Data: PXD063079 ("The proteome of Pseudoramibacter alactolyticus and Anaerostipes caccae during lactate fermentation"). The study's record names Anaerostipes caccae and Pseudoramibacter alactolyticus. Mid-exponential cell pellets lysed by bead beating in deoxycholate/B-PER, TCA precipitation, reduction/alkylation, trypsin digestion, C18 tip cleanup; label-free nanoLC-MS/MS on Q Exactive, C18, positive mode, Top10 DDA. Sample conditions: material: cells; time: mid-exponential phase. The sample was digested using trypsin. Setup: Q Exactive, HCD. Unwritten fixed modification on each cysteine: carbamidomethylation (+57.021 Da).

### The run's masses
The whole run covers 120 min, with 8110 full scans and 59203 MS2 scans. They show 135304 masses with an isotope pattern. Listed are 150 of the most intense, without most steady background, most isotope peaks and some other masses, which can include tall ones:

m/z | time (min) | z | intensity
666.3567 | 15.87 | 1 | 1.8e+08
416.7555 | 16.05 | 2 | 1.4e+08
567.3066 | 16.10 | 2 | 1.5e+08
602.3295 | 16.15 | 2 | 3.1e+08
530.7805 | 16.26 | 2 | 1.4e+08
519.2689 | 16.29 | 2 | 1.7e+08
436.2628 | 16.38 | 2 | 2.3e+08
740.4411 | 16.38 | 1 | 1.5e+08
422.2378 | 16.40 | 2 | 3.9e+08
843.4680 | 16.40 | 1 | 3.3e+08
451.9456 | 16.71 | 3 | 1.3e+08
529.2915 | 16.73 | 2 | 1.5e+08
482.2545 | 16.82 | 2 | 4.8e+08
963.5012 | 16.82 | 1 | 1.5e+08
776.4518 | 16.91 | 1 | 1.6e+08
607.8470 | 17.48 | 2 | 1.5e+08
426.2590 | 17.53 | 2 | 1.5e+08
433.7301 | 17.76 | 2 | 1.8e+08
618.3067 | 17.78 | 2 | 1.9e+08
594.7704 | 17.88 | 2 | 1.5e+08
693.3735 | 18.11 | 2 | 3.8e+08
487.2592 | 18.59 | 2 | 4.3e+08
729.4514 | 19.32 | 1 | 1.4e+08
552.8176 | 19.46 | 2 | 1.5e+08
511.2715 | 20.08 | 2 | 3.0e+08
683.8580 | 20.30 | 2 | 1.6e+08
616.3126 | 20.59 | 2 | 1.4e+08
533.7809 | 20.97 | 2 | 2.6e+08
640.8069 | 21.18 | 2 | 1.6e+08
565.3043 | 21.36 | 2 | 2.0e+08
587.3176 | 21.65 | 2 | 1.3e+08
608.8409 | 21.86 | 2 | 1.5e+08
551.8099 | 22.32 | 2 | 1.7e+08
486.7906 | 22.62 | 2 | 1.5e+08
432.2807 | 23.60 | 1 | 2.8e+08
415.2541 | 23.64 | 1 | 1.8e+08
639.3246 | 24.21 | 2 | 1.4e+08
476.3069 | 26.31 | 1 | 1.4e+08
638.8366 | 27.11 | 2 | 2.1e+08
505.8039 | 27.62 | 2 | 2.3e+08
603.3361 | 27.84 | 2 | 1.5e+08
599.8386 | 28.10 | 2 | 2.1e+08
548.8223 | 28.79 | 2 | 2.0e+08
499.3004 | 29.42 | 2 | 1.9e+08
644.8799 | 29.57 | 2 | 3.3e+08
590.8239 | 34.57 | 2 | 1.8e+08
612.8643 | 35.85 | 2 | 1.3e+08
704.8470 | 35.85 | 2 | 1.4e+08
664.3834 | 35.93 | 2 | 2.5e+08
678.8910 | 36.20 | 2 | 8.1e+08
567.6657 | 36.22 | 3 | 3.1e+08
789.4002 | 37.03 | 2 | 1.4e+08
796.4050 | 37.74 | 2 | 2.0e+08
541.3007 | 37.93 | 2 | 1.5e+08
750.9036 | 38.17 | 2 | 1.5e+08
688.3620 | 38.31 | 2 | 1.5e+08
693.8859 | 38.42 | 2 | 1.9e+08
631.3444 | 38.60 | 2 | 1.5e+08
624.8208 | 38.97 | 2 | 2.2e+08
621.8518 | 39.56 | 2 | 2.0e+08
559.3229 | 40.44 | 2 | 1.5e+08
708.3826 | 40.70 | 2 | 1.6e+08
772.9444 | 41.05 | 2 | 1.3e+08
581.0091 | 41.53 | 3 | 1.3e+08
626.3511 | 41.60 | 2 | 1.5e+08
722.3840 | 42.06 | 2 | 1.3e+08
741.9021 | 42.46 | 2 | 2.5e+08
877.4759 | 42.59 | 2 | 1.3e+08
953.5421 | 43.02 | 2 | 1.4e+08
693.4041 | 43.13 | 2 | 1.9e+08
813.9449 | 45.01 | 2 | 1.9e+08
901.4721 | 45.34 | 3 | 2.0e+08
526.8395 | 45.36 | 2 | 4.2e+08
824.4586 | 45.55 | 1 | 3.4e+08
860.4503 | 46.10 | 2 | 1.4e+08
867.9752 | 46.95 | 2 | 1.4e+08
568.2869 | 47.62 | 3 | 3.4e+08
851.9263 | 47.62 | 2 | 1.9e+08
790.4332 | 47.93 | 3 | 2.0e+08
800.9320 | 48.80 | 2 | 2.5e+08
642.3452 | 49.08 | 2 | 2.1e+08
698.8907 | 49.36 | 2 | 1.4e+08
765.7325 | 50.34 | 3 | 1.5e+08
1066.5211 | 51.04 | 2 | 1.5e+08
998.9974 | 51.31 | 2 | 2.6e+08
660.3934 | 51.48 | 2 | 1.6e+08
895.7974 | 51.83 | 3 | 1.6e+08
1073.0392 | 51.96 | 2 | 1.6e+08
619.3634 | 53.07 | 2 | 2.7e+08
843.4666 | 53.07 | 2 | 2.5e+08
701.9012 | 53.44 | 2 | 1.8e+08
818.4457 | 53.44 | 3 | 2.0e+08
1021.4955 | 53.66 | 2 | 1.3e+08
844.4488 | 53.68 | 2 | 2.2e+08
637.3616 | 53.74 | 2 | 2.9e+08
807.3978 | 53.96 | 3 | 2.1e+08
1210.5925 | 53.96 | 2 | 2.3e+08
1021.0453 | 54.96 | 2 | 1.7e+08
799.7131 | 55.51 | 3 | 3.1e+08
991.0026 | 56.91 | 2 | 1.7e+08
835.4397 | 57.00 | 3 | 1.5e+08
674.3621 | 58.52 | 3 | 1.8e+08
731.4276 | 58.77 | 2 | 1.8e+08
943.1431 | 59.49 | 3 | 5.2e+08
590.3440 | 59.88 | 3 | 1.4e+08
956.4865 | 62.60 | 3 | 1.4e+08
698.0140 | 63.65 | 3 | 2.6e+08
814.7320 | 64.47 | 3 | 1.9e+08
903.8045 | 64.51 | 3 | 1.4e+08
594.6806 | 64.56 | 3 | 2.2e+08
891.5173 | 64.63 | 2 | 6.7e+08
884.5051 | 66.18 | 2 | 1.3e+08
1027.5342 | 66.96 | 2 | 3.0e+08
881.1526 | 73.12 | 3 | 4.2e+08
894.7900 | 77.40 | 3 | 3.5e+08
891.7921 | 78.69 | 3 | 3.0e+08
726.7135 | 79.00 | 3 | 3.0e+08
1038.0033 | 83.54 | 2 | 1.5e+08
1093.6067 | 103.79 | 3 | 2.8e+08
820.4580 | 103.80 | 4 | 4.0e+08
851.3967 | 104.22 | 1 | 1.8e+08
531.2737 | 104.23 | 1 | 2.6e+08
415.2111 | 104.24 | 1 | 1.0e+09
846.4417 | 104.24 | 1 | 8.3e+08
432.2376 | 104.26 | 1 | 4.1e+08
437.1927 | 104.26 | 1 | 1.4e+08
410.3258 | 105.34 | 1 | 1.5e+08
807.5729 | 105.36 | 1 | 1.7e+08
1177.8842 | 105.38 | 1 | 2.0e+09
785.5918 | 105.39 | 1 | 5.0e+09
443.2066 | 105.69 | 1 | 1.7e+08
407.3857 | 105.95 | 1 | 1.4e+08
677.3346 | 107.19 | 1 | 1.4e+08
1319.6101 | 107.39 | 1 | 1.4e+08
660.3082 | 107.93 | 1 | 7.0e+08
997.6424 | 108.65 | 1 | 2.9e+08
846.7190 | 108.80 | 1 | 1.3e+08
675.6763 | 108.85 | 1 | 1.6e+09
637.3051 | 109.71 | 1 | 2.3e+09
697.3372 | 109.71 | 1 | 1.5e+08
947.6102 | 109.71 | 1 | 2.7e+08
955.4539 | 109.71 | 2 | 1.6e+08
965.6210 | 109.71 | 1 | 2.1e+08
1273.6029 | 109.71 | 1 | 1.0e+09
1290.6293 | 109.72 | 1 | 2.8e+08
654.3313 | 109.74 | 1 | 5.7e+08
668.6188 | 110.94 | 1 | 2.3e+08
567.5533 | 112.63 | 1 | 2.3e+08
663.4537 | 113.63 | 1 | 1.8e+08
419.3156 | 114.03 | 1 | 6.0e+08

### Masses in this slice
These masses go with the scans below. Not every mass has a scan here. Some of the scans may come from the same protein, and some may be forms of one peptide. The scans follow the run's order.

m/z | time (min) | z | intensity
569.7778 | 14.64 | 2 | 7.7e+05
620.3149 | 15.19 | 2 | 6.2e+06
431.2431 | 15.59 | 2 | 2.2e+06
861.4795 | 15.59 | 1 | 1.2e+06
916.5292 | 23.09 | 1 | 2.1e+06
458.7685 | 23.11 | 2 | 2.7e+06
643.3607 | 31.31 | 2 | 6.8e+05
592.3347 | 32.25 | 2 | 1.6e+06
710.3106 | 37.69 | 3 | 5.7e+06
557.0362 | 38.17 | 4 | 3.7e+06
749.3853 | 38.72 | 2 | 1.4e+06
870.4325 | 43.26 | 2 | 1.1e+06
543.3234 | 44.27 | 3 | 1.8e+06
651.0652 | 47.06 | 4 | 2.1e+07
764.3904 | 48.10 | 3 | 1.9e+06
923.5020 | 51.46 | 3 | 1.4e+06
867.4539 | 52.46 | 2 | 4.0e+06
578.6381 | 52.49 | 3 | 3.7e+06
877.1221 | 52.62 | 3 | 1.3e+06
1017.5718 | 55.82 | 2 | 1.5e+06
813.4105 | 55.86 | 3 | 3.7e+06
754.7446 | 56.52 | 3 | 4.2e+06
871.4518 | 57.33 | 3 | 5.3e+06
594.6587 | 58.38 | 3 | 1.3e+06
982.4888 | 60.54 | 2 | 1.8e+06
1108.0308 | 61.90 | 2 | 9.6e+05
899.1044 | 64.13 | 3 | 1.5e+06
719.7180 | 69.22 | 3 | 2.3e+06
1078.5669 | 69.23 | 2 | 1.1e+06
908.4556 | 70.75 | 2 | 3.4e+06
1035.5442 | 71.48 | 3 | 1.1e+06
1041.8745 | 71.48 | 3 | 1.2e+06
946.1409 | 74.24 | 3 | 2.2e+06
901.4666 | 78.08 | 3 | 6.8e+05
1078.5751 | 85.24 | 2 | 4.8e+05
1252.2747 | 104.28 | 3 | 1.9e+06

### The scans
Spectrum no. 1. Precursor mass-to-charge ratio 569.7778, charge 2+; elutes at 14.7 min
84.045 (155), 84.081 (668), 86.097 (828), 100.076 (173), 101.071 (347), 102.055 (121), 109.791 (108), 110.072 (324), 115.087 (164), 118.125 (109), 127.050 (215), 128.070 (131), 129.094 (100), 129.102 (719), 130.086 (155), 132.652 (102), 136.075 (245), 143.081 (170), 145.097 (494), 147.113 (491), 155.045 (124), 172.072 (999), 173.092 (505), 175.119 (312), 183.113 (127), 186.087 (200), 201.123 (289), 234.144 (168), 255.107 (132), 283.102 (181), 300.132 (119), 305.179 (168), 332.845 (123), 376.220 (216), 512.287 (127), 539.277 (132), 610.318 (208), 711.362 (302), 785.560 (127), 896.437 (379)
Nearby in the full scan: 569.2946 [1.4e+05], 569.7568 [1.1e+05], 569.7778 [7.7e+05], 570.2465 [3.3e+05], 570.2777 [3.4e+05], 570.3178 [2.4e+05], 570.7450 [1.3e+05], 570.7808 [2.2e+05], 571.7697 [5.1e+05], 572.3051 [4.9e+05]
Interpretation: GNAGQTAYAASK
Chance of being right: 99%
From: 3-oxoacyl-[acyl-carrier-protein] reductase (fabG, E6MHX2)
Fragment matches: 172.072: b2, 129.102: y1-H2O, 84.081: Imm-K-NH3, 147.113: y1, 896.437: y9, 101.071: Imm-Q, 711.362: y7, 136.075: Imm-Y, 376.220: y4, 610.318: y6, 283.102: b4-NH3, 305.179: y3, 234.144: y2, 84.045: Imm-Q-NH3, 130.086: y1-NH3, 539.277: y5, 155.045: b2-NH3, 300.132: b4

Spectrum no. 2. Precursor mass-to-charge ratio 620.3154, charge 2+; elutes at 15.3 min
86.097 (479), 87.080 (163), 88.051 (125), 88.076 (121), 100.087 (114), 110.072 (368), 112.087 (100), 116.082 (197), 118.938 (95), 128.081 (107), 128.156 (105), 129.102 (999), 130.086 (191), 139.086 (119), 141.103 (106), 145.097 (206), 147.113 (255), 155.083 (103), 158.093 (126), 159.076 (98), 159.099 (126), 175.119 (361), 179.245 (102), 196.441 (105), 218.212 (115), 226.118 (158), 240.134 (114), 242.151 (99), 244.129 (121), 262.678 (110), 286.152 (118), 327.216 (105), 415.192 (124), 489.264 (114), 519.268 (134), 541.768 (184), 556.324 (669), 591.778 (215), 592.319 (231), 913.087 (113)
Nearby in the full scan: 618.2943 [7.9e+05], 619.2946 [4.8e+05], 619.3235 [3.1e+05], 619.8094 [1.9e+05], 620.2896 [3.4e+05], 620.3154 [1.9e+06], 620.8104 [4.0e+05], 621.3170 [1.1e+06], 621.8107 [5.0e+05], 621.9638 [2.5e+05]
Interpretation: no peptide assigned

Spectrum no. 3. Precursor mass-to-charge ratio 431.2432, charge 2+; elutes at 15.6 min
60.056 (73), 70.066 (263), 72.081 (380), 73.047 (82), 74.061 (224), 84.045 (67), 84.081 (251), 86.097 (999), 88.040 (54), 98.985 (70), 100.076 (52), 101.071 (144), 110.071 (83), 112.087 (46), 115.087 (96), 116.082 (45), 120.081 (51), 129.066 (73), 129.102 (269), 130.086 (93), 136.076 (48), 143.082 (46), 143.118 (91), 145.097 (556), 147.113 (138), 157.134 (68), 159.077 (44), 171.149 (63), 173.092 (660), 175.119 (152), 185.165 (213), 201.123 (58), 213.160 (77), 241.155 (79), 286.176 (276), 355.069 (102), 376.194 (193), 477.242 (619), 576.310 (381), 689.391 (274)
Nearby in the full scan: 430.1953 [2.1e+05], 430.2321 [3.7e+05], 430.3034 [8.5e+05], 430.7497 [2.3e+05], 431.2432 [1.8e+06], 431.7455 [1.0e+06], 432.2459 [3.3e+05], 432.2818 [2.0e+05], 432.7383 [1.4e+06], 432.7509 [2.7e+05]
Interpretation: TALVTGGSR
Chance of being right: 99%
From: 3-oxoacyl-[acyl-carrier-protein] reductase (fabG, E6MHX2)
Fragment matches: 86.097: Imm-L/I, 173.092: b2, 477.242: y5, 145.097: a2, 576.310: y6, 72.081: Imm-V, 286.176: b3, 689.391: y7, 74.061: a1, 185.165: internal-LV-CO, 376.194: y4, 175.119: y1, 213.160: internal-LV, 201.123: internal-VT, 112.087: Imm-R-NH3, 159.077: internal-TG

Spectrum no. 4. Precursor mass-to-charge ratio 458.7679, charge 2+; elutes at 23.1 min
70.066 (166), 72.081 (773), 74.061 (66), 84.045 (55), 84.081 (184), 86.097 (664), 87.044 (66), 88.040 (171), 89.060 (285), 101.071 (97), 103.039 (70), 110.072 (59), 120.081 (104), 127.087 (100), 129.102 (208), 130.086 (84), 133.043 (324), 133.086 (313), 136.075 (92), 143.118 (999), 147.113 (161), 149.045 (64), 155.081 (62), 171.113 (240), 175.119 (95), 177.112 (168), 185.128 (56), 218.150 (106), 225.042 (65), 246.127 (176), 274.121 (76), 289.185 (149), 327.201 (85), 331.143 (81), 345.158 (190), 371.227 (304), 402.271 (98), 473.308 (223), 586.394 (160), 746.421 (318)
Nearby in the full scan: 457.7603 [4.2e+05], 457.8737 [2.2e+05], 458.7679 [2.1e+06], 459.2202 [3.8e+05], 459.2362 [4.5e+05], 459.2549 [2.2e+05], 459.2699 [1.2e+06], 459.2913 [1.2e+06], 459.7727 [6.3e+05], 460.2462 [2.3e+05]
Interpretation: AVCLALAAK
Chance of being right: 99%
From: 3-oxoacyl-[acyl-carrier-protein] reductase (fabG, E6MHX2)
Fragment matches: 143.118: a2, 72.081: Imm-V, 86.097: Imm-L/I, 133.043: Imm-C(cam), 746.421: y7, 171.113: b2, 473.308: y5, 129.102: y1-H2O, 345.158: internal-CLA, 84.081: Imm-K-NH3, 246.127: internal-CL-CO, 147.113: y1, 586.394: y6, 289.185: y3, 218.150: y2, 402.271: y4, 327.201: internal-ALAA, 130.086: y1-NH3, 331.143: b3, 274.121: internal-CL, 185.128: internal-LA

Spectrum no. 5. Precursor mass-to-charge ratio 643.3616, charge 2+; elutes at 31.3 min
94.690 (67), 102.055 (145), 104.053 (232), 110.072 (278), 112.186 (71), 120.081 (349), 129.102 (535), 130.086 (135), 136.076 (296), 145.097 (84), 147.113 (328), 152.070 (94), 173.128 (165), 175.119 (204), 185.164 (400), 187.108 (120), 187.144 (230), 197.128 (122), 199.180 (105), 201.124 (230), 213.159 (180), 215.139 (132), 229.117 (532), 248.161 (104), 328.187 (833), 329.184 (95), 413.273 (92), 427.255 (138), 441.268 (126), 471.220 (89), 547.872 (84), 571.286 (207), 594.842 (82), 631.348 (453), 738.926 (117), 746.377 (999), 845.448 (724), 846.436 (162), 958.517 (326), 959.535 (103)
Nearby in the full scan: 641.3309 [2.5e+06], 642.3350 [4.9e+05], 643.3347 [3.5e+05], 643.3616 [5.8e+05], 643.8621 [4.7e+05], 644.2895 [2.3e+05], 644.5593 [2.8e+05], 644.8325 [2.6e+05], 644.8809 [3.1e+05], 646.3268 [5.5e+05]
Interpretation: IDVLVN(deam)NAGITR
Chance of being right: 98%
From: 3-oxoacyl-[acyl-carrier-protein] reductase (fabG, E6MHX2)
Fragment matches: 746.377: y7, 328.187: b3, 845.448: y8, 229.117: b2, 631.348: y6, 185.164: internal-VL-CO, 958.517: y9, 187.144: internal-IT-CO, 201.124: a2, 175.119: y1, 213.159: internal-VL, 427.255: internal-DVLV, 215.139: internal-IT, 441.268: b4, 197.128: internal-IT-H2O, 413.273: a4

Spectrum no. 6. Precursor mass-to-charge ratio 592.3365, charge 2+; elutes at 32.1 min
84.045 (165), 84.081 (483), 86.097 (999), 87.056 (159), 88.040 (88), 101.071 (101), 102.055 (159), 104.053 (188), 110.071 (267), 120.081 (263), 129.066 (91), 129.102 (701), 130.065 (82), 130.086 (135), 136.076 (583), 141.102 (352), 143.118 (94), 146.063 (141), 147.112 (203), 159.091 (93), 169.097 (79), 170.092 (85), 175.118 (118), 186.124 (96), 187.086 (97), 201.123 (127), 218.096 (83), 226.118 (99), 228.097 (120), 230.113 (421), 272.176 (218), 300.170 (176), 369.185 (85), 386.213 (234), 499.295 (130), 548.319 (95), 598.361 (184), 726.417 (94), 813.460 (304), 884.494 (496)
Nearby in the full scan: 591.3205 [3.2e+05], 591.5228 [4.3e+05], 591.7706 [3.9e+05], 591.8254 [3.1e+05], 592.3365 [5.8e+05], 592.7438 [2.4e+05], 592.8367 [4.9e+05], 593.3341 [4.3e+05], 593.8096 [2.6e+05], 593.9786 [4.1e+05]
Interpretation: LWASQVIPNR
Chance of being right: 90%
From: DNA-directed RNA polymerase subunit beta (rpoB, E6MHM9)
Fragment matches: 86.097: Imm-L/I, 884.494: y8, 813.460: y7, 386.213: y3, 272.176: a2, 598.361: y5, 300.170: b2, 84.045: Imm-Q-NH3, 87.056: Imm-N, 499.295: y4, 175.118: y1, 101.071: Imm-Q, 726.417: y6, 159.091: Imm-W, 369.185: y3-NH3

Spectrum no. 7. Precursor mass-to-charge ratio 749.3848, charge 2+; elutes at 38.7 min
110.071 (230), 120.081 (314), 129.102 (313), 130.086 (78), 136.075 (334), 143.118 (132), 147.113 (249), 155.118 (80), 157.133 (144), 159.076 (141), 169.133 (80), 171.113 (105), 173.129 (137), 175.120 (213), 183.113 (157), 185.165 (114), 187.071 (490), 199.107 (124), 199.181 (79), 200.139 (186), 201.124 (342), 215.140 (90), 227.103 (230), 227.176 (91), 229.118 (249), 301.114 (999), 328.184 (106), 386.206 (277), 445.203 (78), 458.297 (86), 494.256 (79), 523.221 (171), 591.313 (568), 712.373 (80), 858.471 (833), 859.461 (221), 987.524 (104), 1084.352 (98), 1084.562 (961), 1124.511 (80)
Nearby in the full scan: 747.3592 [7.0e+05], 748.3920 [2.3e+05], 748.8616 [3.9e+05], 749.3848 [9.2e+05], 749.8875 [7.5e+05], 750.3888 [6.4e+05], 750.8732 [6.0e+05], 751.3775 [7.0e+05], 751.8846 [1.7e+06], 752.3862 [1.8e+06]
Interpretation: GENIPEPGLPEAFK
Chance of being right: 99%
From: DNA-directed RNA polymerase subunit beta (rpoB, E6MHM9)
Fragment matches: 301.114: b3, 1084.562: y10, 858.471: y8, 591.313: y5, 187.071: b2, 120.081: Imm-F, 129.102: y1-H2O, 147.113: y1, 227.103: internal-PE, 159.076: a2, 143.118: internal-GL-CO, 199.107: internal-PE-CO, 171.113: internal-GL, 494.256: y4, 130.086: y1-NH3

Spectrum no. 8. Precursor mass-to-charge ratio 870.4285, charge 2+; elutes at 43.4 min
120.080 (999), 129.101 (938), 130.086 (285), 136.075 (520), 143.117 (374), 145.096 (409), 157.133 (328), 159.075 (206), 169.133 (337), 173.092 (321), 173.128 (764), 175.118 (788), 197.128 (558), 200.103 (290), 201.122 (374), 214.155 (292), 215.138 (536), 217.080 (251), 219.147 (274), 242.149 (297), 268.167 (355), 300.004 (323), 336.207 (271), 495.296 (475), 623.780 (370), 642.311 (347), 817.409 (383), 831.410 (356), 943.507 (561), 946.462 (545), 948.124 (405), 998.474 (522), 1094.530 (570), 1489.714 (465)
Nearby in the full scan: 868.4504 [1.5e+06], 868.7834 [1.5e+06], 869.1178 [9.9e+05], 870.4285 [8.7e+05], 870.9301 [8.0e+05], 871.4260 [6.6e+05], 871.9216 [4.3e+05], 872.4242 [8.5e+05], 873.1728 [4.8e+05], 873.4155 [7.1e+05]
Interpretation: unassigned

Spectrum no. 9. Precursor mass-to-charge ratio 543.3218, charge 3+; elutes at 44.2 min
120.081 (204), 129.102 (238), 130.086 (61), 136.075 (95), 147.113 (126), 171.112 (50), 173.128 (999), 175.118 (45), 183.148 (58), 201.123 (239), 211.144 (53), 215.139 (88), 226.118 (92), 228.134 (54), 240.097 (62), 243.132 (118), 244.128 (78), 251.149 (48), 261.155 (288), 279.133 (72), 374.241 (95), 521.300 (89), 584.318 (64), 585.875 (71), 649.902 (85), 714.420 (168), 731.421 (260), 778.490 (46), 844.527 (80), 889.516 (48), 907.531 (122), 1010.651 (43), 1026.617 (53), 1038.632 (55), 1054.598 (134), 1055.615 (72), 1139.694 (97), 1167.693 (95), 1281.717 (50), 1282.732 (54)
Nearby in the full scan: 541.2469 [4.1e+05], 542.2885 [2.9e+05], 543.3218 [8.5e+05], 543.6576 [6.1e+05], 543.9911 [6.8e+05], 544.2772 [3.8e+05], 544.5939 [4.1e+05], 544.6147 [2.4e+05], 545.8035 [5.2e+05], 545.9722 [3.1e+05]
Interpretation: SLEQGLRPILFINK
Chance of being right: 99%
From: Large ribosomal subunit assembly factor BipA (typA, E6MHI5)
Fragment matches: 173.128: a2, 261.155: y2, 201.123: b2, 129.102: y1-H2O, 120.081: Imm-F, 714.420: y12++, 147.113: y1, 243.132: internal-LE, 374.241: y3, 215.139: internal-LE-CO, 649.902: y11++, 844.527: y7, 244.128: y2-NH3, 585.875: y10++, 130.086: y1-NH3, 183.148: internal-PI-CO, 228.134: internal-IN, 211.144: internal-PI, 171.112: internal-GL

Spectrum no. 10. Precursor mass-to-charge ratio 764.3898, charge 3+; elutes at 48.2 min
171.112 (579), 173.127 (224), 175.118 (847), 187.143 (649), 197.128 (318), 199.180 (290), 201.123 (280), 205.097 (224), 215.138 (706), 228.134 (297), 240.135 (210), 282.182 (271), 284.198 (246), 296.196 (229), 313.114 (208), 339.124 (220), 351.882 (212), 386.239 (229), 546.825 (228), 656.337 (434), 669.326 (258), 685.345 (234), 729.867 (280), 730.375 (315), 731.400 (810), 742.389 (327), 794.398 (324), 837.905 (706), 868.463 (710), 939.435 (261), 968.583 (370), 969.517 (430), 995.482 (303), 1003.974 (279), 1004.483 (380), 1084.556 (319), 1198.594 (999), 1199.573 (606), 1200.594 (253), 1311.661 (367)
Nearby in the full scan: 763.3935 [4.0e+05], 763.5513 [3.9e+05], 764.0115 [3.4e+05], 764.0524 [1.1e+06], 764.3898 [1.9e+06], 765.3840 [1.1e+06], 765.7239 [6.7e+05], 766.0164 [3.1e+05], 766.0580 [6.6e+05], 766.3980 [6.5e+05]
Interpretation: GLLGFQSEFINDTHGEGTLVR as its M+1 isotope
Chance of being right: 99%
From: Large ribosomal subunit assembly factor BipA (typA, E6MHI5)
Fragment matches: 1198.594: y11, 175.118: y1, 731.400: y7, 868.463: y8, 215.138: internal-TL, 837.905: y15++, 187.143: internal-TL-CO, 171.112: b2, 656.337: y12++, 969.517: y9, 1004.483: y18++ M+1, 1311.661: y12, 794.398: y14++, 1084.556: y10, 197.128: internal-TL-H2O, 995.482: y18-NH3++, 228.134: internal-IN, 729.867: y13++, 1003.974: y18++, 284.198: b3, 205.097: internal-GF

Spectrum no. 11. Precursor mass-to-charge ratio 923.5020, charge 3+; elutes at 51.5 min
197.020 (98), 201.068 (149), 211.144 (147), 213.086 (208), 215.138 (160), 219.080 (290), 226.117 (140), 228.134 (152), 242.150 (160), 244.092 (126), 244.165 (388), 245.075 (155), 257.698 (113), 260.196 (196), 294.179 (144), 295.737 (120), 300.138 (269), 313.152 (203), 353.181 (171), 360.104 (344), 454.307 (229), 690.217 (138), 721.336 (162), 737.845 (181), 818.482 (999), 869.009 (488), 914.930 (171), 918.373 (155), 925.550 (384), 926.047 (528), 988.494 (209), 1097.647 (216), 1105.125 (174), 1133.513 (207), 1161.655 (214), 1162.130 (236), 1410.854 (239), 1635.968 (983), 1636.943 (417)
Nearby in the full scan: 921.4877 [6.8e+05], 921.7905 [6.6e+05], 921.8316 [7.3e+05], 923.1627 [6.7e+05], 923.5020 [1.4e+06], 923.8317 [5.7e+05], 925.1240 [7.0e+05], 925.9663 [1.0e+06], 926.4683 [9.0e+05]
Interpretation: MSVQDDEILTPQSLINTRPINAALK as its M+1 isotope
Chance of being right: 85%
Other candidates: none of these 15%
From: DNA-directed RNA polymerase subunit beta (rpoB, E6MHM9)
Fragment matches: 818.482: y15++, 1635.968: y15, 926.047: y17++ M+1, 869.009: y16++, 925.550: y17++, 360.104: internal-DDE, 219.080: b2, 300.138: b3-H2O, 1410.854: y13, 1097.647: y10, 1161.655: y21++, 313.152: internal-PQS, 260.196: y2, 215.138: internal-LT, 245.075: internal-DE, 918.373: b8, 228.134: internal-VQ, 201.068: b2-H2O, 211.144: internal-PI, 226.117: internal-PQ, 244.092: internal-QD

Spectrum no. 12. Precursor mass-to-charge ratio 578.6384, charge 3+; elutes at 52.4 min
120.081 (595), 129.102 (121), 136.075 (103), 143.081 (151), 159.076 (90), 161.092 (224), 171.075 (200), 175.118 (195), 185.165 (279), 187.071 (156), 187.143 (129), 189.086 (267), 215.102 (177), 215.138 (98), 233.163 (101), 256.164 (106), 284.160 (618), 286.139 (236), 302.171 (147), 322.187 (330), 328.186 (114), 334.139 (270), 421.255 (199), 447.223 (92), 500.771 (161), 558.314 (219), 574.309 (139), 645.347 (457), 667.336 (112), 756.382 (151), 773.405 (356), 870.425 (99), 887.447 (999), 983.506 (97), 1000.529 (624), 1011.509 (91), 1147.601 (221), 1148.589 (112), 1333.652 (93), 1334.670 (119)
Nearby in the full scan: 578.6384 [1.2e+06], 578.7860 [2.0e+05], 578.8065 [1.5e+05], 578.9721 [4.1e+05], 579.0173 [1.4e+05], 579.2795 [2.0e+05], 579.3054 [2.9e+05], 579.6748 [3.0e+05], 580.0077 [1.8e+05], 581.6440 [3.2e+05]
Interpretation: STLVDAFLNQSHVFR
Chance of being right: 99%
From: Large ribosomal subunit assembly factor BipA (typA, E6MHI5)
Fragment matches: 887.447: y7, 1000.529: y8, 284.160: b3-H2O, 120.081: Imm-F, 645.347: y5, 773.405: y6, 322.187: y2, 334.139: internal-DAF, 189.086: b2, 286.139: internal-VDA, 161.092: a2, 1147.601: y9, 558.314: y4, 171.075: b2-H2O, 421.255: y3, 175.118: y1, 215.102: internal-VD, 500.771: y8++, 187.071: internal-DA, 756.382: y6-NH3, 302.171: b3, 574.309: y9++, 187.143: internal-TL-CO, 328.186: internal-LVD, 667.336: y11++, 870.425: y7-NH3, 215.138: internal-TL, 983.506: y8-NH3, 447.223: internal-DAFL, 159.076: internal-DA-CO

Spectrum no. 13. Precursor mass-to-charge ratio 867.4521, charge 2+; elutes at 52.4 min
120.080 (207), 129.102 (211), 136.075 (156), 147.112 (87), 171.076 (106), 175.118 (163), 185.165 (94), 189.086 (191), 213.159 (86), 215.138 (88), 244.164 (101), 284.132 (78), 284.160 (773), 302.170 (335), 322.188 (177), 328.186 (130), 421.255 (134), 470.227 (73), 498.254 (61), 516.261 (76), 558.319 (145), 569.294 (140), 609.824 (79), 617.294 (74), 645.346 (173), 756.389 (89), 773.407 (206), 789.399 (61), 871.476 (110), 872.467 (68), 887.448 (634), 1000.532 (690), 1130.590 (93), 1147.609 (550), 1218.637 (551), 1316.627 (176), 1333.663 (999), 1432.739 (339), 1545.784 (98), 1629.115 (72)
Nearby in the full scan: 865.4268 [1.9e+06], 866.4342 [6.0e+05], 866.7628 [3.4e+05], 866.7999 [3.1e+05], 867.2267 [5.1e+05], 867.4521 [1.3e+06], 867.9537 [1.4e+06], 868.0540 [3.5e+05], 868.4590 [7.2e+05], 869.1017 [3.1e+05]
The same neutral mass as scan 12, in a different charge state and at about the same time. Recurring here: scan 12's y2, y3, y4, y5, y6, y7, y8 and y9.
Interpretation: STLVDAFLNQSHVFR
Chance of being right: 99%
From: Large ribosomal subunit assembly factor BipA (typA, E6MHI5)
Fragment matches: 1333.663: y11, 284.160: b3-H2O, 1000.532: y8, 887.448: y7, 1218.637: y10, 1147.609: y9, 1432.739: y12, 302.170: b3, 120.080: Imm-F, 773.407: y6, 189.086: b2, 322.188: y2, 1316.627: y11-NH3, 645.346: y5, 175.118: y1, 558.319: y4, 569.294: b6-H2O, 421.255: y3, 328.186: internal-LVD, 171.076: b2-H2O, 185.165: internal-LV-CO, 1130.590: y9-NH3, 756.389: y6-NH3, 215.138: internal-TL, 213.159: internal-LV, 609.824: y10++, 516.261: b5, 498.254: b5-H2O

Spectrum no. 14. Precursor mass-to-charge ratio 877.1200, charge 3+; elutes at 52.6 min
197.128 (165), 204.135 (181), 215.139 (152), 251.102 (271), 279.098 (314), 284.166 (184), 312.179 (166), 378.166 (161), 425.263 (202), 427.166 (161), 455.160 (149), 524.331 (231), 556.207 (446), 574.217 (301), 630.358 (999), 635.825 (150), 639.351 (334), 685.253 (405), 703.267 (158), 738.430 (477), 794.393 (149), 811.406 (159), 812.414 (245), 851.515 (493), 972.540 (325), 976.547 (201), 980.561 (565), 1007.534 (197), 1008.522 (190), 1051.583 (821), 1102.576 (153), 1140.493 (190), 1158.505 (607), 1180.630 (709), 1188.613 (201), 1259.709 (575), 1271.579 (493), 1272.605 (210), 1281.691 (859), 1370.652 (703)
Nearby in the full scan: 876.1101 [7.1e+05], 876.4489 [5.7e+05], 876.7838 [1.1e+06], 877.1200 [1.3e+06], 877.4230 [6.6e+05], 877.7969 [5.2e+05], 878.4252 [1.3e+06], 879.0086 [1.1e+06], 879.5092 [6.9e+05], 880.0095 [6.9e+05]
Interpretation: ALGM(ox)HIATPVFDAANEGDIQELLGK as its M+3 isotope
Chance of being right: 45%
Other candidates: ALGMH(ox)IATPVFDAANEGDIQELLGK as its M+3 isotope 5%; none of these 50%
Positional isomers that this scan does not fully resolve.
From: DNA-directed RNA polymerase subunit beta (rpoB, E6MHM9), if the peptide is right
Fragment matches (best match): 972.540: y9, 812.414: b8 M+1, 1007.534: b10, 204.135: y2, 811.406: b8

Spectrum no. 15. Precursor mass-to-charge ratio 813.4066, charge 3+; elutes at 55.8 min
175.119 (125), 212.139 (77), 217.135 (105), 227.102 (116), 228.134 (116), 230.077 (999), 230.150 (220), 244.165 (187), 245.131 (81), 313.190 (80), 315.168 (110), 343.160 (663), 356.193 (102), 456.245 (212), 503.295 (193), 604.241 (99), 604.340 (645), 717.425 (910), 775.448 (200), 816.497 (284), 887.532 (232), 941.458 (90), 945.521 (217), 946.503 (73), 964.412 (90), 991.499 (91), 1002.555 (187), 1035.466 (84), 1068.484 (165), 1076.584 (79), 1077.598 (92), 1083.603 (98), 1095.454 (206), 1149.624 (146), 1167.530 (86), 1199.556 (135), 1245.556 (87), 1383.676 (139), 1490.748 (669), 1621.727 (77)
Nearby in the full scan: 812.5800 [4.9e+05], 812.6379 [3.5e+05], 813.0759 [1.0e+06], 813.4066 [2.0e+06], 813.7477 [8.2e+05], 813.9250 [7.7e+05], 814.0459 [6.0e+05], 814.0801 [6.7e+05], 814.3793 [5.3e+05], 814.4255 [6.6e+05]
Interpretation: DNLIMMTKPEDFDAVITTNLR as its M+1 isotope
Chance of being right: 99%
From: 3-oxoacyl-[acyl-carrier-protein] reductase (fabG, E6MHX2)
Fragment matches: 230.077: b2, 717.425: y6, 1490.748: y13, 343.160: b3, 604.340: y5, 816.497: y7, 887.532: y8, 230.150: internal-TK, 456.245: b4, 503.295: y4, 1002.555: y9, 1149.624: y10, 175.119: y1, 228.134: internal-NL, 227.102: internal-PE, 315.168: a3, 217.135: internal-IM-CO, 245.131: internal-IM, 1621.727: b14, 212.139: internal-TK-H2O

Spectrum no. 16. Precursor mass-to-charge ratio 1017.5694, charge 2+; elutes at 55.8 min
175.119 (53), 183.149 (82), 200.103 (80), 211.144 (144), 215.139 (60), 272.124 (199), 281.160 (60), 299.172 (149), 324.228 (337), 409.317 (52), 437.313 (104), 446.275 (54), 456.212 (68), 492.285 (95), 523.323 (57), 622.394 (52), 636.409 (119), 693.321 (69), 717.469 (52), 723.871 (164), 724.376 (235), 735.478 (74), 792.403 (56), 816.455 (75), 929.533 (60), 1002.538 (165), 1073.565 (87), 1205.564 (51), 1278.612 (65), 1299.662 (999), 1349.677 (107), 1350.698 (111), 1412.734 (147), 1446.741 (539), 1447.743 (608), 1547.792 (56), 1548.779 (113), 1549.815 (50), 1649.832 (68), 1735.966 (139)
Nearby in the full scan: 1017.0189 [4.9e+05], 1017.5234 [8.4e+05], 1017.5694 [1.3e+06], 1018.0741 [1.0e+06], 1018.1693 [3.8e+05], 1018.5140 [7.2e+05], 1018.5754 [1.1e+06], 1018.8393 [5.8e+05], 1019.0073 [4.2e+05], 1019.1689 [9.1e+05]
Interpretation: QAVPLLIPEAPLVGTGMEAK
Chance of being right: 90%
From: DNA-directed RNA polymerase subunit beta (rpoB, E6MHM9)
Fragment matches: 1299.662: y13, 324.228: internal-PLL, 1002.538: y10, 299.172: b3, 1412.734: y14, 1735.966: y17, 437.313: internal-PLLI, 492.285: b5-NH3, 1073.565: y11, 200.103: b2, 735.478: b7, 693.321: y7, 281.160: b3-H2O, 622.394: b6, 717.469: b7-H2O

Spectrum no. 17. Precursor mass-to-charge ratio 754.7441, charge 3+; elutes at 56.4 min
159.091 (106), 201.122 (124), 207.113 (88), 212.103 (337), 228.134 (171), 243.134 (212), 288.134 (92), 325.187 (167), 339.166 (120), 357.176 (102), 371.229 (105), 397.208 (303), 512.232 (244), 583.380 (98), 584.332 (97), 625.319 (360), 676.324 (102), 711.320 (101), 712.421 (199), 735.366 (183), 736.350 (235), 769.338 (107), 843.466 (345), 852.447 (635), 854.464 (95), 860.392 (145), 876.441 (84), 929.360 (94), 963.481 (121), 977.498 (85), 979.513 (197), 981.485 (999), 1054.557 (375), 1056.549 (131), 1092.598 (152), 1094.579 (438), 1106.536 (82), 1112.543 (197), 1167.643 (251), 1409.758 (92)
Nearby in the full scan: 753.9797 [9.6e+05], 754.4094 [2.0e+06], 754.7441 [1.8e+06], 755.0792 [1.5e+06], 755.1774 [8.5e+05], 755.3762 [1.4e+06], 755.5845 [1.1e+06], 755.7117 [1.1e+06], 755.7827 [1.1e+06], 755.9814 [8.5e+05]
Interpretation: IKEVLEMPNLLEVQLDSYK as its M+1 isotope
Chance of being right: 98%
From: DNA-directed RNA polymerase subunit beta (rpoB, E6MHM9)
Fragment matches: 981.485: y8, 852.447: y7, 1094.579: y9, 1054.557: b9, 625.319: y5, 843.466: b7, 212.103: internal-PN, 397.208: y3, 1167.643: b10, 512.232: y4, 736.350: y6-NH3, 243.134: internal-LE, 712.421: b6, 735.366: y6-H2O, 228.134: internal-NL, 325.187: internal-PNL, 963.481: y8-H2O, 339.166: internal-EVQ-H2O, 371.229: b3, 357.176: internal-EVQ, 583.380: b5, 584.332: b10++, 1409.758: b12

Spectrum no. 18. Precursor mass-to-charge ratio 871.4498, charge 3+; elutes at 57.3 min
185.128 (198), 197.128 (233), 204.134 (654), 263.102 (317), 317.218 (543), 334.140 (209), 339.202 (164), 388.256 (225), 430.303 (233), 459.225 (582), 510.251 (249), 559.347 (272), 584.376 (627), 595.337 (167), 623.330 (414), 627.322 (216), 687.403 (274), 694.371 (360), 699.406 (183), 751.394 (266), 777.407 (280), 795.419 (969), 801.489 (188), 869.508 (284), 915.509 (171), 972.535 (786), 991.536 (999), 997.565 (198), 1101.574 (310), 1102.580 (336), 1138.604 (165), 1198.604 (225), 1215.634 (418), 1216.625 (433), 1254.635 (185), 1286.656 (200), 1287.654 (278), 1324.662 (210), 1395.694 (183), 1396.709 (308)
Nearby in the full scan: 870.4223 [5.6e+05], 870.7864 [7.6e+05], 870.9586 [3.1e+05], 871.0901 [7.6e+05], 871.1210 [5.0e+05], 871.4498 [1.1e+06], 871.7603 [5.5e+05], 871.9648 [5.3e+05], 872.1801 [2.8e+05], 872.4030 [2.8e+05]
Interpretation: ALGMHIATPVFDAANEGDIQELLGK as its M+2 isotope
Chance of being right: 99%
From: DNA-directed RNA polymerase subunit beta (rpoB, E6MHM9)
Fragment matches: 991.536: b10, 795.419: b8, 972.535: y9, 204.134: y2, 459.225: internal-PVFD, 317.218: y3, 1215.634: y11, 623.330: b6, 694.371: b7, 1102.580: y10 M+1, 263.102: internal-FD, 1101.574: y10, 1396.709: b14 M+1, 777.407: b8-H2O, 1287.654: y12 M+1, 687.403: y6, 559.347: y5, 510.251: b5, 430.303: y4, 197.128: internal-PV, 1198.604: y11-NH3, 627.322: b12++, 1324.662: b13, 334.140: internal-FDA, 1286.656: y12, 185.128: b2, 1395.694: b14, 915.509: y8, 595.337: a6, 1138.604: b11

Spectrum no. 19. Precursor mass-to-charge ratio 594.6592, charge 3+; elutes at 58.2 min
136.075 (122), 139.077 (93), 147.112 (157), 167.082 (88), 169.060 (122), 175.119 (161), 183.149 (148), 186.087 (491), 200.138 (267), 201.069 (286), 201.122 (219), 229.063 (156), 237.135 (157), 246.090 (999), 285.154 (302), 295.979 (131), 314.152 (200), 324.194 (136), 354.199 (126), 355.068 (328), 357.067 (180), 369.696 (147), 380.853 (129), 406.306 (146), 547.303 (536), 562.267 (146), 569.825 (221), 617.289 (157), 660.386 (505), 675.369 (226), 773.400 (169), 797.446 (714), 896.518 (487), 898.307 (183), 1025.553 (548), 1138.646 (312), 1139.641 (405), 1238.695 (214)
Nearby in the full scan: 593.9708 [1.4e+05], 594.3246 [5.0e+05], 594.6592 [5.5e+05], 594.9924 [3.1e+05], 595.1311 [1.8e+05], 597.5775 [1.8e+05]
Interpretation: MNIGQVLEVHLGMALR as its M+1 isotope
Chance of being right: 99%
From: DNA-directed RNA polymerase subunit beta (rpoB, E6MHM9)
Fragment matches: 246.090: b2, 797.446: y7, 1025.553: y9, 547.303: y5, 660.386: y6, 186.087: internal-GQ, 896.518: y8, 1139.641: y10 M+1, 1138.646: y10, 285.154: internal-NIG, 569.825: y10++, 175.119: y1, 237.135: internal-VH, 229.063: b2-NH3

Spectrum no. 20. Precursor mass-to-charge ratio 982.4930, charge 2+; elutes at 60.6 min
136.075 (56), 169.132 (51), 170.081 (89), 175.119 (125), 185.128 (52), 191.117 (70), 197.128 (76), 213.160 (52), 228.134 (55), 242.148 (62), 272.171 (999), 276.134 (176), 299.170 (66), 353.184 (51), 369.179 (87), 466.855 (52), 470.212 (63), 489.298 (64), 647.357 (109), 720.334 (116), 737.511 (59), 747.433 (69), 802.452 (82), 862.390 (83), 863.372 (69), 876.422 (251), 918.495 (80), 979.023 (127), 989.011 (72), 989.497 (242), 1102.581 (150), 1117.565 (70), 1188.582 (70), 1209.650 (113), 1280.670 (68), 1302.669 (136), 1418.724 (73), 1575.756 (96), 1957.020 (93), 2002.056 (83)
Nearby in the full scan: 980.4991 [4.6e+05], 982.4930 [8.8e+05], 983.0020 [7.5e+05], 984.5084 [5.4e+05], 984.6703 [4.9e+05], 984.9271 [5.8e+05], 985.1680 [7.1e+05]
Interpretation: AFGLGTDAEILGVFGEDPR
Chance of being right: 99%
From: DNA-directed RNA polymerase subunit beta (rpoB, E6MHM9)
Fragment matches: 272.171: y2, 876.422: y8, 989.497: y9, 276.134: b3, 1102.581: y10, 1302.669: y12, 175.119: y1, 720.334: y6, 1575.756: y15, 862.390: b9, 191.117: a2, 228.134: internal-GLG

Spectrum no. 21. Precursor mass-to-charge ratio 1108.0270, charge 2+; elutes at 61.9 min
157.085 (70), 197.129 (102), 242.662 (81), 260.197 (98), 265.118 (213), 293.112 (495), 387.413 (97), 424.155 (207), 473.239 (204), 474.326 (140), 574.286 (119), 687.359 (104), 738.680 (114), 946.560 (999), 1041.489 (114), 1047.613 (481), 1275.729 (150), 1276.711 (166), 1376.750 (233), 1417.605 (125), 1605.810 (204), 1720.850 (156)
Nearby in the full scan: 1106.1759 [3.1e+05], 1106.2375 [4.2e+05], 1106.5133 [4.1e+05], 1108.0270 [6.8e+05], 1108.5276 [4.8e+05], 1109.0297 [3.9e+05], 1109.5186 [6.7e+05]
Interpretation: YEMADDNTDLTPLFDTIIK
Chance of being right: 99%
From: Large ribosomal subunit assembly factor BipA (typA, E6MHI5)
Fragment matches: 946.560: y8, 293.112: b2, 1047.613: y9, 1376.750: y12, 265.118: a2, 424.155: b3, 473.239: internal-PLFD, 1605.810: y14, 1720.850: y15, 1275.729: y11, 474.326: y4, 574.286: internal-PLFDT, 260.197: y2

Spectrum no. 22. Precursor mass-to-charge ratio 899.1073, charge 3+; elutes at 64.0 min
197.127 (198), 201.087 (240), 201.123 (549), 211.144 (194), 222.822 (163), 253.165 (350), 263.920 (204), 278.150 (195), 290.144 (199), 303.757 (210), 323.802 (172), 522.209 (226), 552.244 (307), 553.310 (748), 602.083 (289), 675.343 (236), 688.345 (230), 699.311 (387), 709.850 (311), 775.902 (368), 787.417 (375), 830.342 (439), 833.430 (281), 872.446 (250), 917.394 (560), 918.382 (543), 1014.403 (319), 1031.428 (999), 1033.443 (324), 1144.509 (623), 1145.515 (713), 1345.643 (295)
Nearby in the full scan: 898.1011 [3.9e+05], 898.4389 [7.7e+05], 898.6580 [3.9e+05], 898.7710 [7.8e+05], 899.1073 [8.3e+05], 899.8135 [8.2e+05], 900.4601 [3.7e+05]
Interpretation: LRPGEPPTVDSAESLLNSMFFDDR as its M+2 isotope
Chance of being right: 90%
From: DNA-directed RNA polymerase subunit beta (rpoB, E6MHM9)
Fragment matches: 1031.428: y8, 553.310: b5, 1145.515: y9 M+1, 1144.509: y9, 917.394: y7, 201.123: internal-TV, 830.342: y6, 699.311: y5, 253.165: b2-NH3, 1014.403: y8-NH3, 709.850: b14-H2O++, 552.244: y4, 201.087: internal-AE, 675.343: b13++, 290.144: y2

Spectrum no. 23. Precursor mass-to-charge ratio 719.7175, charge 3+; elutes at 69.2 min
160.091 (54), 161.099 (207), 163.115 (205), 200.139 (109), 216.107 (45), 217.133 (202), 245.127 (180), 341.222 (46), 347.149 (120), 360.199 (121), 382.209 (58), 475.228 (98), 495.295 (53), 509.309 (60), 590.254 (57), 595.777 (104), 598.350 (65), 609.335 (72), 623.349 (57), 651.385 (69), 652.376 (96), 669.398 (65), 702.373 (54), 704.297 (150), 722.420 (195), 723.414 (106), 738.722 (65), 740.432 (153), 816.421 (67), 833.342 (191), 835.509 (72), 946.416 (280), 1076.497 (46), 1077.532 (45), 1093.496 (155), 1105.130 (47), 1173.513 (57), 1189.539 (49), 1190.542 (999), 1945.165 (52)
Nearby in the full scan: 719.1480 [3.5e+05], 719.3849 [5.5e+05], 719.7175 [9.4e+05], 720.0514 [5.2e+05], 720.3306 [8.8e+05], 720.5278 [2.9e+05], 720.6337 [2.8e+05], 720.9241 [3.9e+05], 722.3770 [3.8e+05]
Interpretation: QVISVAAALIPFLENDDANR as its M+1 isotope
Chance of being right: 99%
From: DNA-directed RNA polymerase subunit beta (rpoB, E6MHM9)
Fragment matches: 1190.542: y10, 946.416: y8, 217.133: internal-PF-CO, 722.420: b8-H2O, 833.342: y7, 245.127: internal-PF, 1093.496: y9, 740.432: b8, 704.297: y6, 360.199: y3, 200.139: a2, 723.414: b8-NH3, 595.777: y10++, 475.228: y4, 652.376: b7-NH3, 835.509: b9-H2O, 651.385: b7-H2O, 598.350: b6, 669.398: b7, 509.309: b5-H2O, 590.254: y5, 1173.513: y10-NH3, 341.222: b3

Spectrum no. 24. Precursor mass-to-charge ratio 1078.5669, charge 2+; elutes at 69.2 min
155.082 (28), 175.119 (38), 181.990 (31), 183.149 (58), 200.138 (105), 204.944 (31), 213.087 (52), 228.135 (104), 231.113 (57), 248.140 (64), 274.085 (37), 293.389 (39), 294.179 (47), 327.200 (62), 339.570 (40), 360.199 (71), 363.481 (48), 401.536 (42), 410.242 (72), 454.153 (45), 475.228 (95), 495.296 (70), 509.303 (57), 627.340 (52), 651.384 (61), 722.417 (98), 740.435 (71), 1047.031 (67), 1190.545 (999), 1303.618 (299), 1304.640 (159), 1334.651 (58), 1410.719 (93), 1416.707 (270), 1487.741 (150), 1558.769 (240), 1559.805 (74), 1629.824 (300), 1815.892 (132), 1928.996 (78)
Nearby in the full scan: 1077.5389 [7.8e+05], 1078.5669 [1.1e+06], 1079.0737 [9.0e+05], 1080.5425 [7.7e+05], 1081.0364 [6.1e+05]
Interpretation: QVISVAAALIPFLENDDANR
Chance of being right: 95%
From: DNA-directed RNA polymerase subunit beta (rpoB, E6MHM9)
Fragment matches: 1190.545: y10, 1629.824: y15, 1303.618: y11, 1416.707: y12, 1558.769: y14, 1487.741: y13, 1815.892: y17, 200.138: a2, 228.135: b2, 722.417: b8-H2O, 475.228: y4, 1928.996: y18, 410.242: b4-H2O, 360.199: y3, 740.435: b8, 327.200: internal-AAAL, 651.384: b7-H2O, 509.303: b5-H2O, 175.119: y1

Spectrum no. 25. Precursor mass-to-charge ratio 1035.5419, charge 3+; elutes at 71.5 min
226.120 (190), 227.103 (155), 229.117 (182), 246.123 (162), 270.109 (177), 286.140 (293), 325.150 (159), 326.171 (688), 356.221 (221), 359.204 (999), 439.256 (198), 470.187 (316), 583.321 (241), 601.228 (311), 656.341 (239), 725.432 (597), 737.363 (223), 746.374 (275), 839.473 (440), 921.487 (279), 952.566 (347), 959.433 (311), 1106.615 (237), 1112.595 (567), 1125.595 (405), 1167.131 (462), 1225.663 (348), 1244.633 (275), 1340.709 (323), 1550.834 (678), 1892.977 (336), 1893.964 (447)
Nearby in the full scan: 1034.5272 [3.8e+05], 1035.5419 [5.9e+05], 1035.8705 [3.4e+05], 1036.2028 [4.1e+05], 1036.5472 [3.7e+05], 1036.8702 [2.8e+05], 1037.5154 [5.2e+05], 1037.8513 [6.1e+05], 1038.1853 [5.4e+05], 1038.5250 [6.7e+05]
Interpretation: ILPQEDMPFLPDGTPLDICLNPLGVPSR
Chance of being right: 90%
From: DNA-directed RNA polymerase subunit beta (rpoB, E6MHM9)
Fragment matches: 359.204: y3, 326.171: internal-LPD, 1550.834: y14, 725.432: y7, 1112.595: y10, 839.473: y8, 1225.663: y11, 952.566: y9, 1340.709: y12, 470.187: internal-PQED, 601.228: internal-PQEDM, 439.256: internal-PLDI, 270.109: internal-PDG

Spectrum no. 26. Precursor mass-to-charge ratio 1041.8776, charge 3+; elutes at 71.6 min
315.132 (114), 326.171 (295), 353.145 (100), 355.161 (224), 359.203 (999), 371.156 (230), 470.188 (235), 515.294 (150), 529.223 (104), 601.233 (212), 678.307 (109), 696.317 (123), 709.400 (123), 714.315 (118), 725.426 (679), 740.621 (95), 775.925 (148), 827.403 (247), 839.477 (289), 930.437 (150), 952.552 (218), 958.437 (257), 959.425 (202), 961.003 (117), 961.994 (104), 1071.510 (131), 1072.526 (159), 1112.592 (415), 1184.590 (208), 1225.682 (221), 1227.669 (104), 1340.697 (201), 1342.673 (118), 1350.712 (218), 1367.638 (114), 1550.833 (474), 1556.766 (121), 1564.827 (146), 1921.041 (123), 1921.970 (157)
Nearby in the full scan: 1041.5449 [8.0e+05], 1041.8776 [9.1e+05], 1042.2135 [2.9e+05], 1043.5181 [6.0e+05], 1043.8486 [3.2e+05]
Interpretation: ILPQEDMPFLP(ox)DGTPLDICLNPLGVPSR as its M+3 isotope
Chance of being right: 50%
Other candidates: ILPQEDM(ox)PFLPDGTPLDICLNPLGVPSR as its M+3 isotope 20%; ILPQEDMP(ox)FLPDGTPLDICLNPLGVPSR as its M+3 isotope 20%
Positional isomers that this scan does not fully resolve.
From: DNA-directed RNA polymerase subunit beta (rpoB, E6MHM9)
Fragment matches (best match): 359.203: y3, 725.426: y7, 1550.833: y14, 1112.592: y10, 326.171: internal-PLD, 839.477: y8, 827.403: b7, 470.188: internal-PQED, 371.156: internal-DGTP, 355.161: internal-PQE, 1225.682: y11, 952.552: y9, 1184.590: b10, 1340.697: y12, 515.294: y5, 775.925: y14++, 1071.510: b9

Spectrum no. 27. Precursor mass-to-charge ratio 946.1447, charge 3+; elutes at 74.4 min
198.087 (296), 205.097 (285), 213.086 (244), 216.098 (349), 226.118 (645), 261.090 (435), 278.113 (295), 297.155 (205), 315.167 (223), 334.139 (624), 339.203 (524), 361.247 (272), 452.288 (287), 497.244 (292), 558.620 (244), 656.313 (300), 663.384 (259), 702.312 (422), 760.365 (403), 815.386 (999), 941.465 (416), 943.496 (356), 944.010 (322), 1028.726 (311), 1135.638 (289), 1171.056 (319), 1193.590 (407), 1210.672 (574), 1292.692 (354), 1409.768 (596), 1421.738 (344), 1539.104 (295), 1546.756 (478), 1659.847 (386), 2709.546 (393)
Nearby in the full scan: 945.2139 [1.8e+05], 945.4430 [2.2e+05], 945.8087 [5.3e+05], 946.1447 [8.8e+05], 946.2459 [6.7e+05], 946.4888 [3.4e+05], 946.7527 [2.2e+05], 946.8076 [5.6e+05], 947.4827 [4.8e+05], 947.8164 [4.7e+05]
Interpretation: FGEMEVWALEAYGAAHTLQEIQTIK as its M+1 isotope
Chance of being right: 90%
From: DNA-directed RNA polymerase subunit beta (rpoB, E6MHM9)
Fragment matches: 334.139: b3, 1409.768: y13, 1210.672: y10, 943.496: y17++, 205.097: b2, 361.247: y3

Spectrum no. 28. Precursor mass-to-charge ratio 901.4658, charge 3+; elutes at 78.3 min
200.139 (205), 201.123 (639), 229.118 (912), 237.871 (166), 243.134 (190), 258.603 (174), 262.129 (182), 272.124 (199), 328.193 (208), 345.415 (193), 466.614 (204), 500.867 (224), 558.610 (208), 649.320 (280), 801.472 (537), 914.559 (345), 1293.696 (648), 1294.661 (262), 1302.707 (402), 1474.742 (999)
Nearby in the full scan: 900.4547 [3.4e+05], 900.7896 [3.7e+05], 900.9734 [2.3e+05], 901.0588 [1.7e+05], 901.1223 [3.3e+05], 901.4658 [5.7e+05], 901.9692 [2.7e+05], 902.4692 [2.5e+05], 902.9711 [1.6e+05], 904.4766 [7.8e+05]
Interpretation: unknown

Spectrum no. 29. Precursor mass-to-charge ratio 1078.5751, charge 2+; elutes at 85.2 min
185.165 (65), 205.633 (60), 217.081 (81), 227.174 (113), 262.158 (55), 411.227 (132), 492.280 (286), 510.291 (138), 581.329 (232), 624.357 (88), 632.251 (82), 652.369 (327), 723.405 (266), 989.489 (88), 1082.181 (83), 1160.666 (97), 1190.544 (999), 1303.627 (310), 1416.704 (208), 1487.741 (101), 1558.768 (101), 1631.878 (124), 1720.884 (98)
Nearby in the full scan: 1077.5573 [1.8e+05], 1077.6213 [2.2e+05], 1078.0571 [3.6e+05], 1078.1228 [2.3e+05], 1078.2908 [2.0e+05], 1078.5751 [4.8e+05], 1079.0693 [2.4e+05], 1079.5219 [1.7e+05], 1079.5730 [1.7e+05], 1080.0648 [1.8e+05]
The same precursor as scan 24, but 16 min later. The peaks in common include that scan's y10, y11, y12, y13 and y14.
Interpretation: QVISVAAALIPFLENDDANR
Chance of being right: 90%
From: DNA-directed RNA polymerase subunit beta (rpoB, E6MHM9)
Fragment matches: 1190.544: y10, 652.369: b7-NH3, 1303.627: y11, 723.405: b8-NH3, 581.329: b6-NH3, 1416.704: y12, 510.291: b5-NH3, 411.227: b4-NH3, 227.174: internal-LI, 1487.741: y13, 1558.768: y14

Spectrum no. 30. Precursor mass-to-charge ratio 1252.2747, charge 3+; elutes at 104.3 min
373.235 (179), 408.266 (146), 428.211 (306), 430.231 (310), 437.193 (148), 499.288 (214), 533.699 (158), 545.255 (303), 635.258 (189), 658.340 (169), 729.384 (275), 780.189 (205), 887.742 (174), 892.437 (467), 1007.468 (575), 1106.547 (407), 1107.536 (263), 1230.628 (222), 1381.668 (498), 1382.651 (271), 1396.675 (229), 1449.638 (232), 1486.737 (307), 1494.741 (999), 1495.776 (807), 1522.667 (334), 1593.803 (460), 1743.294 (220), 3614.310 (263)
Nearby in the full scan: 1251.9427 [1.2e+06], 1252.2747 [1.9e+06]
Interpretation: GLQEVFDDIHEITDYTGN(deam)LVLQFVDYAIDGEPK
Chance of being right: 45%
Other candidates: GLQEVFDDIHEITDYTGNLVLQFVDYAIDGEPK as its M+1 isotope 40%
The 1 Da shift has two readings: isotope or deamidation.
From: DNA-directed RNA polymerase subunit beta (rpoB, E6MHM9)
Fragment matches (best match): 1494.741: y13, 1007.468: y9, 1381.668: y12, 892.437: y8, 1593.803: y14, 1106.547: y10, 430.231: y4, 428.211: b4, 545.255: y5, 729.384: y7, 1396.675: b12, 658.340: y6

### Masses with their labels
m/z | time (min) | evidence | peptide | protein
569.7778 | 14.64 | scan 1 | GNAGQTAYAASK | fabG
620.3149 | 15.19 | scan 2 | no label | -
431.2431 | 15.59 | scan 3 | TALVTGGSR | fabG
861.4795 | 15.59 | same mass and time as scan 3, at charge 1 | TALVTGGSR | fabG
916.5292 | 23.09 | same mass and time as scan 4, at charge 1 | AVCLALAAK | fabG
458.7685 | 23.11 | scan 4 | AVCLALAAK | fabG
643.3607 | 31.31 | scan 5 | IDVLVN(deam)NAGITR | fabG
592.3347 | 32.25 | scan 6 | LWASQVIPNR | rpoB
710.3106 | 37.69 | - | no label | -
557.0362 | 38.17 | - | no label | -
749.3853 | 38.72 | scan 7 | GENIPEPGLPEAFK | rpoB
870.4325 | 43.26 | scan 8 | no label | -
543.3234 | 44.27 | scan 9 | SLEQGLRPILFINK | typA
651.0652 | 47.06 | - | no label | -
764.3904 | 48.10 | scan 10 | GLLGFQSEFINDTHGEGTLVR as its M+1 isotope | typA
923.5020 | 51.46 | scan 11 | MSVQDDEILTPQSLINTRPINAALK as its M+1 isotope | rpoB
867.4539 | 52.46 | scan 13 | STLVDAFLNQSHVFR | typA
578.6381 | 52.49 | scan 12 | STLVDAFLNQSHVFR | typA
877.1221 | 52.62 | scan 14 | ALGM(ox)HIATPVFDAANEGDIQELLGK as its M+3 isotope (only a guess) | rpoB, if the peptide is right
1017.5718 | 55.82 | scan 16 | QAVPLLIPEAPLVGTGMEAK | rpoB
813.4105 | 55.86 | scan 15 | DNLIMMTKPEDFDAVITTNLR as its M+1 isotope | fabG
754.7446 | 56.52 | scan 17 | IKEVLEMPNLLEVQLDSYK as its M+1 isotope | rpoB
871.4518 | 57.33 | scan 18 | ALGMHIATPVFDAANEGDIQELLGK as its M+2 isotope | rpoB
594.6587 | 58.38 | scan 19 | MNIGQVLEVHLGMALR as its M+1 isotope | rpoB
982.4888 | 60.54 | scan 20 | AFGLGTDAEILGVFGEDPR | rpoB
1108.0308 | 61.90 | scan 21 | YEMADDNTDLTPLFDTIIK | typA
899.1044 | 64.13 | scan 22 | LRPGEPPTVDSAESLLNSMFFDDR as its M+2 isotope | rpoB
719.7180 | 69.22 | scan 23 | QVISVAAALIPFLENDDANR as its M+1 isotope | rpoB
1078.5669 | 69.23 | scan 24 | QVISVAAALIPFLENDDANR | rpoB
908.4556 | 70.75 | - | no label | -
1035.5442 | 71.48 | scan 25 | ILPQEDMPFLPDGTPLDICLNPLGVPSR | rpoB
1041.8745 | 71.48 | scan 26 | ILPQEDMPFLP(ox)DGTPLDICLNPLGVPSR as its M+3 isotope (site uncertain) | rpoB
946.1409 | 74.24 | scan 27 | FGEMEVWALEAYGAAHTLQEIQTIK as its M+1 isotope | rpoB
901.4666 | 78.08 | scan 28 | no label | -
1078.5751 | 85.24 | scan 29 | QVISVAAALIPFLENDDANR | rpoB
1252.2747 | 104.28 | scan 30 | GLQEVFDDIHEITDYTGN(deam)LVLQFVDYAIDGEPK (uncertain) | rpoB

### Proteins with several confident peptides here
- Scans 1, 3, 4, 5 and 15: 5 peptides of 3-oxoacyl-[acyl-carrier-protein] reductase (fabG, E6MHX2). These scans cover residues 10-18, 23-31, 89-121 and 153-164 of its 252 residues.
- Scans 6, 7, 11, 16, 17, 18, 19, 20, 22, 23, 24, 25, 26, 27, 29 and 30: 13 peptides of DNA-directed RNA polymerase subunit beta (rpoB, E6MHM9). These scans cover residues 20-38, 44-76, 158-167, 199-217, 244-267, 465-489, 647-666, 676-695, 962-1030, 1099-1123 and 1140-1153 of its 1260 residues. Scan 14 may belong here too.
- Scans 9, 10, 12, 13 and 21: 4 peptides of Large ribosomal subunit assembly factor BipA (typA, E6MHI5). These scans cover residues 21-35, 118-131, 176-194 and 450-470 of its 608 residues.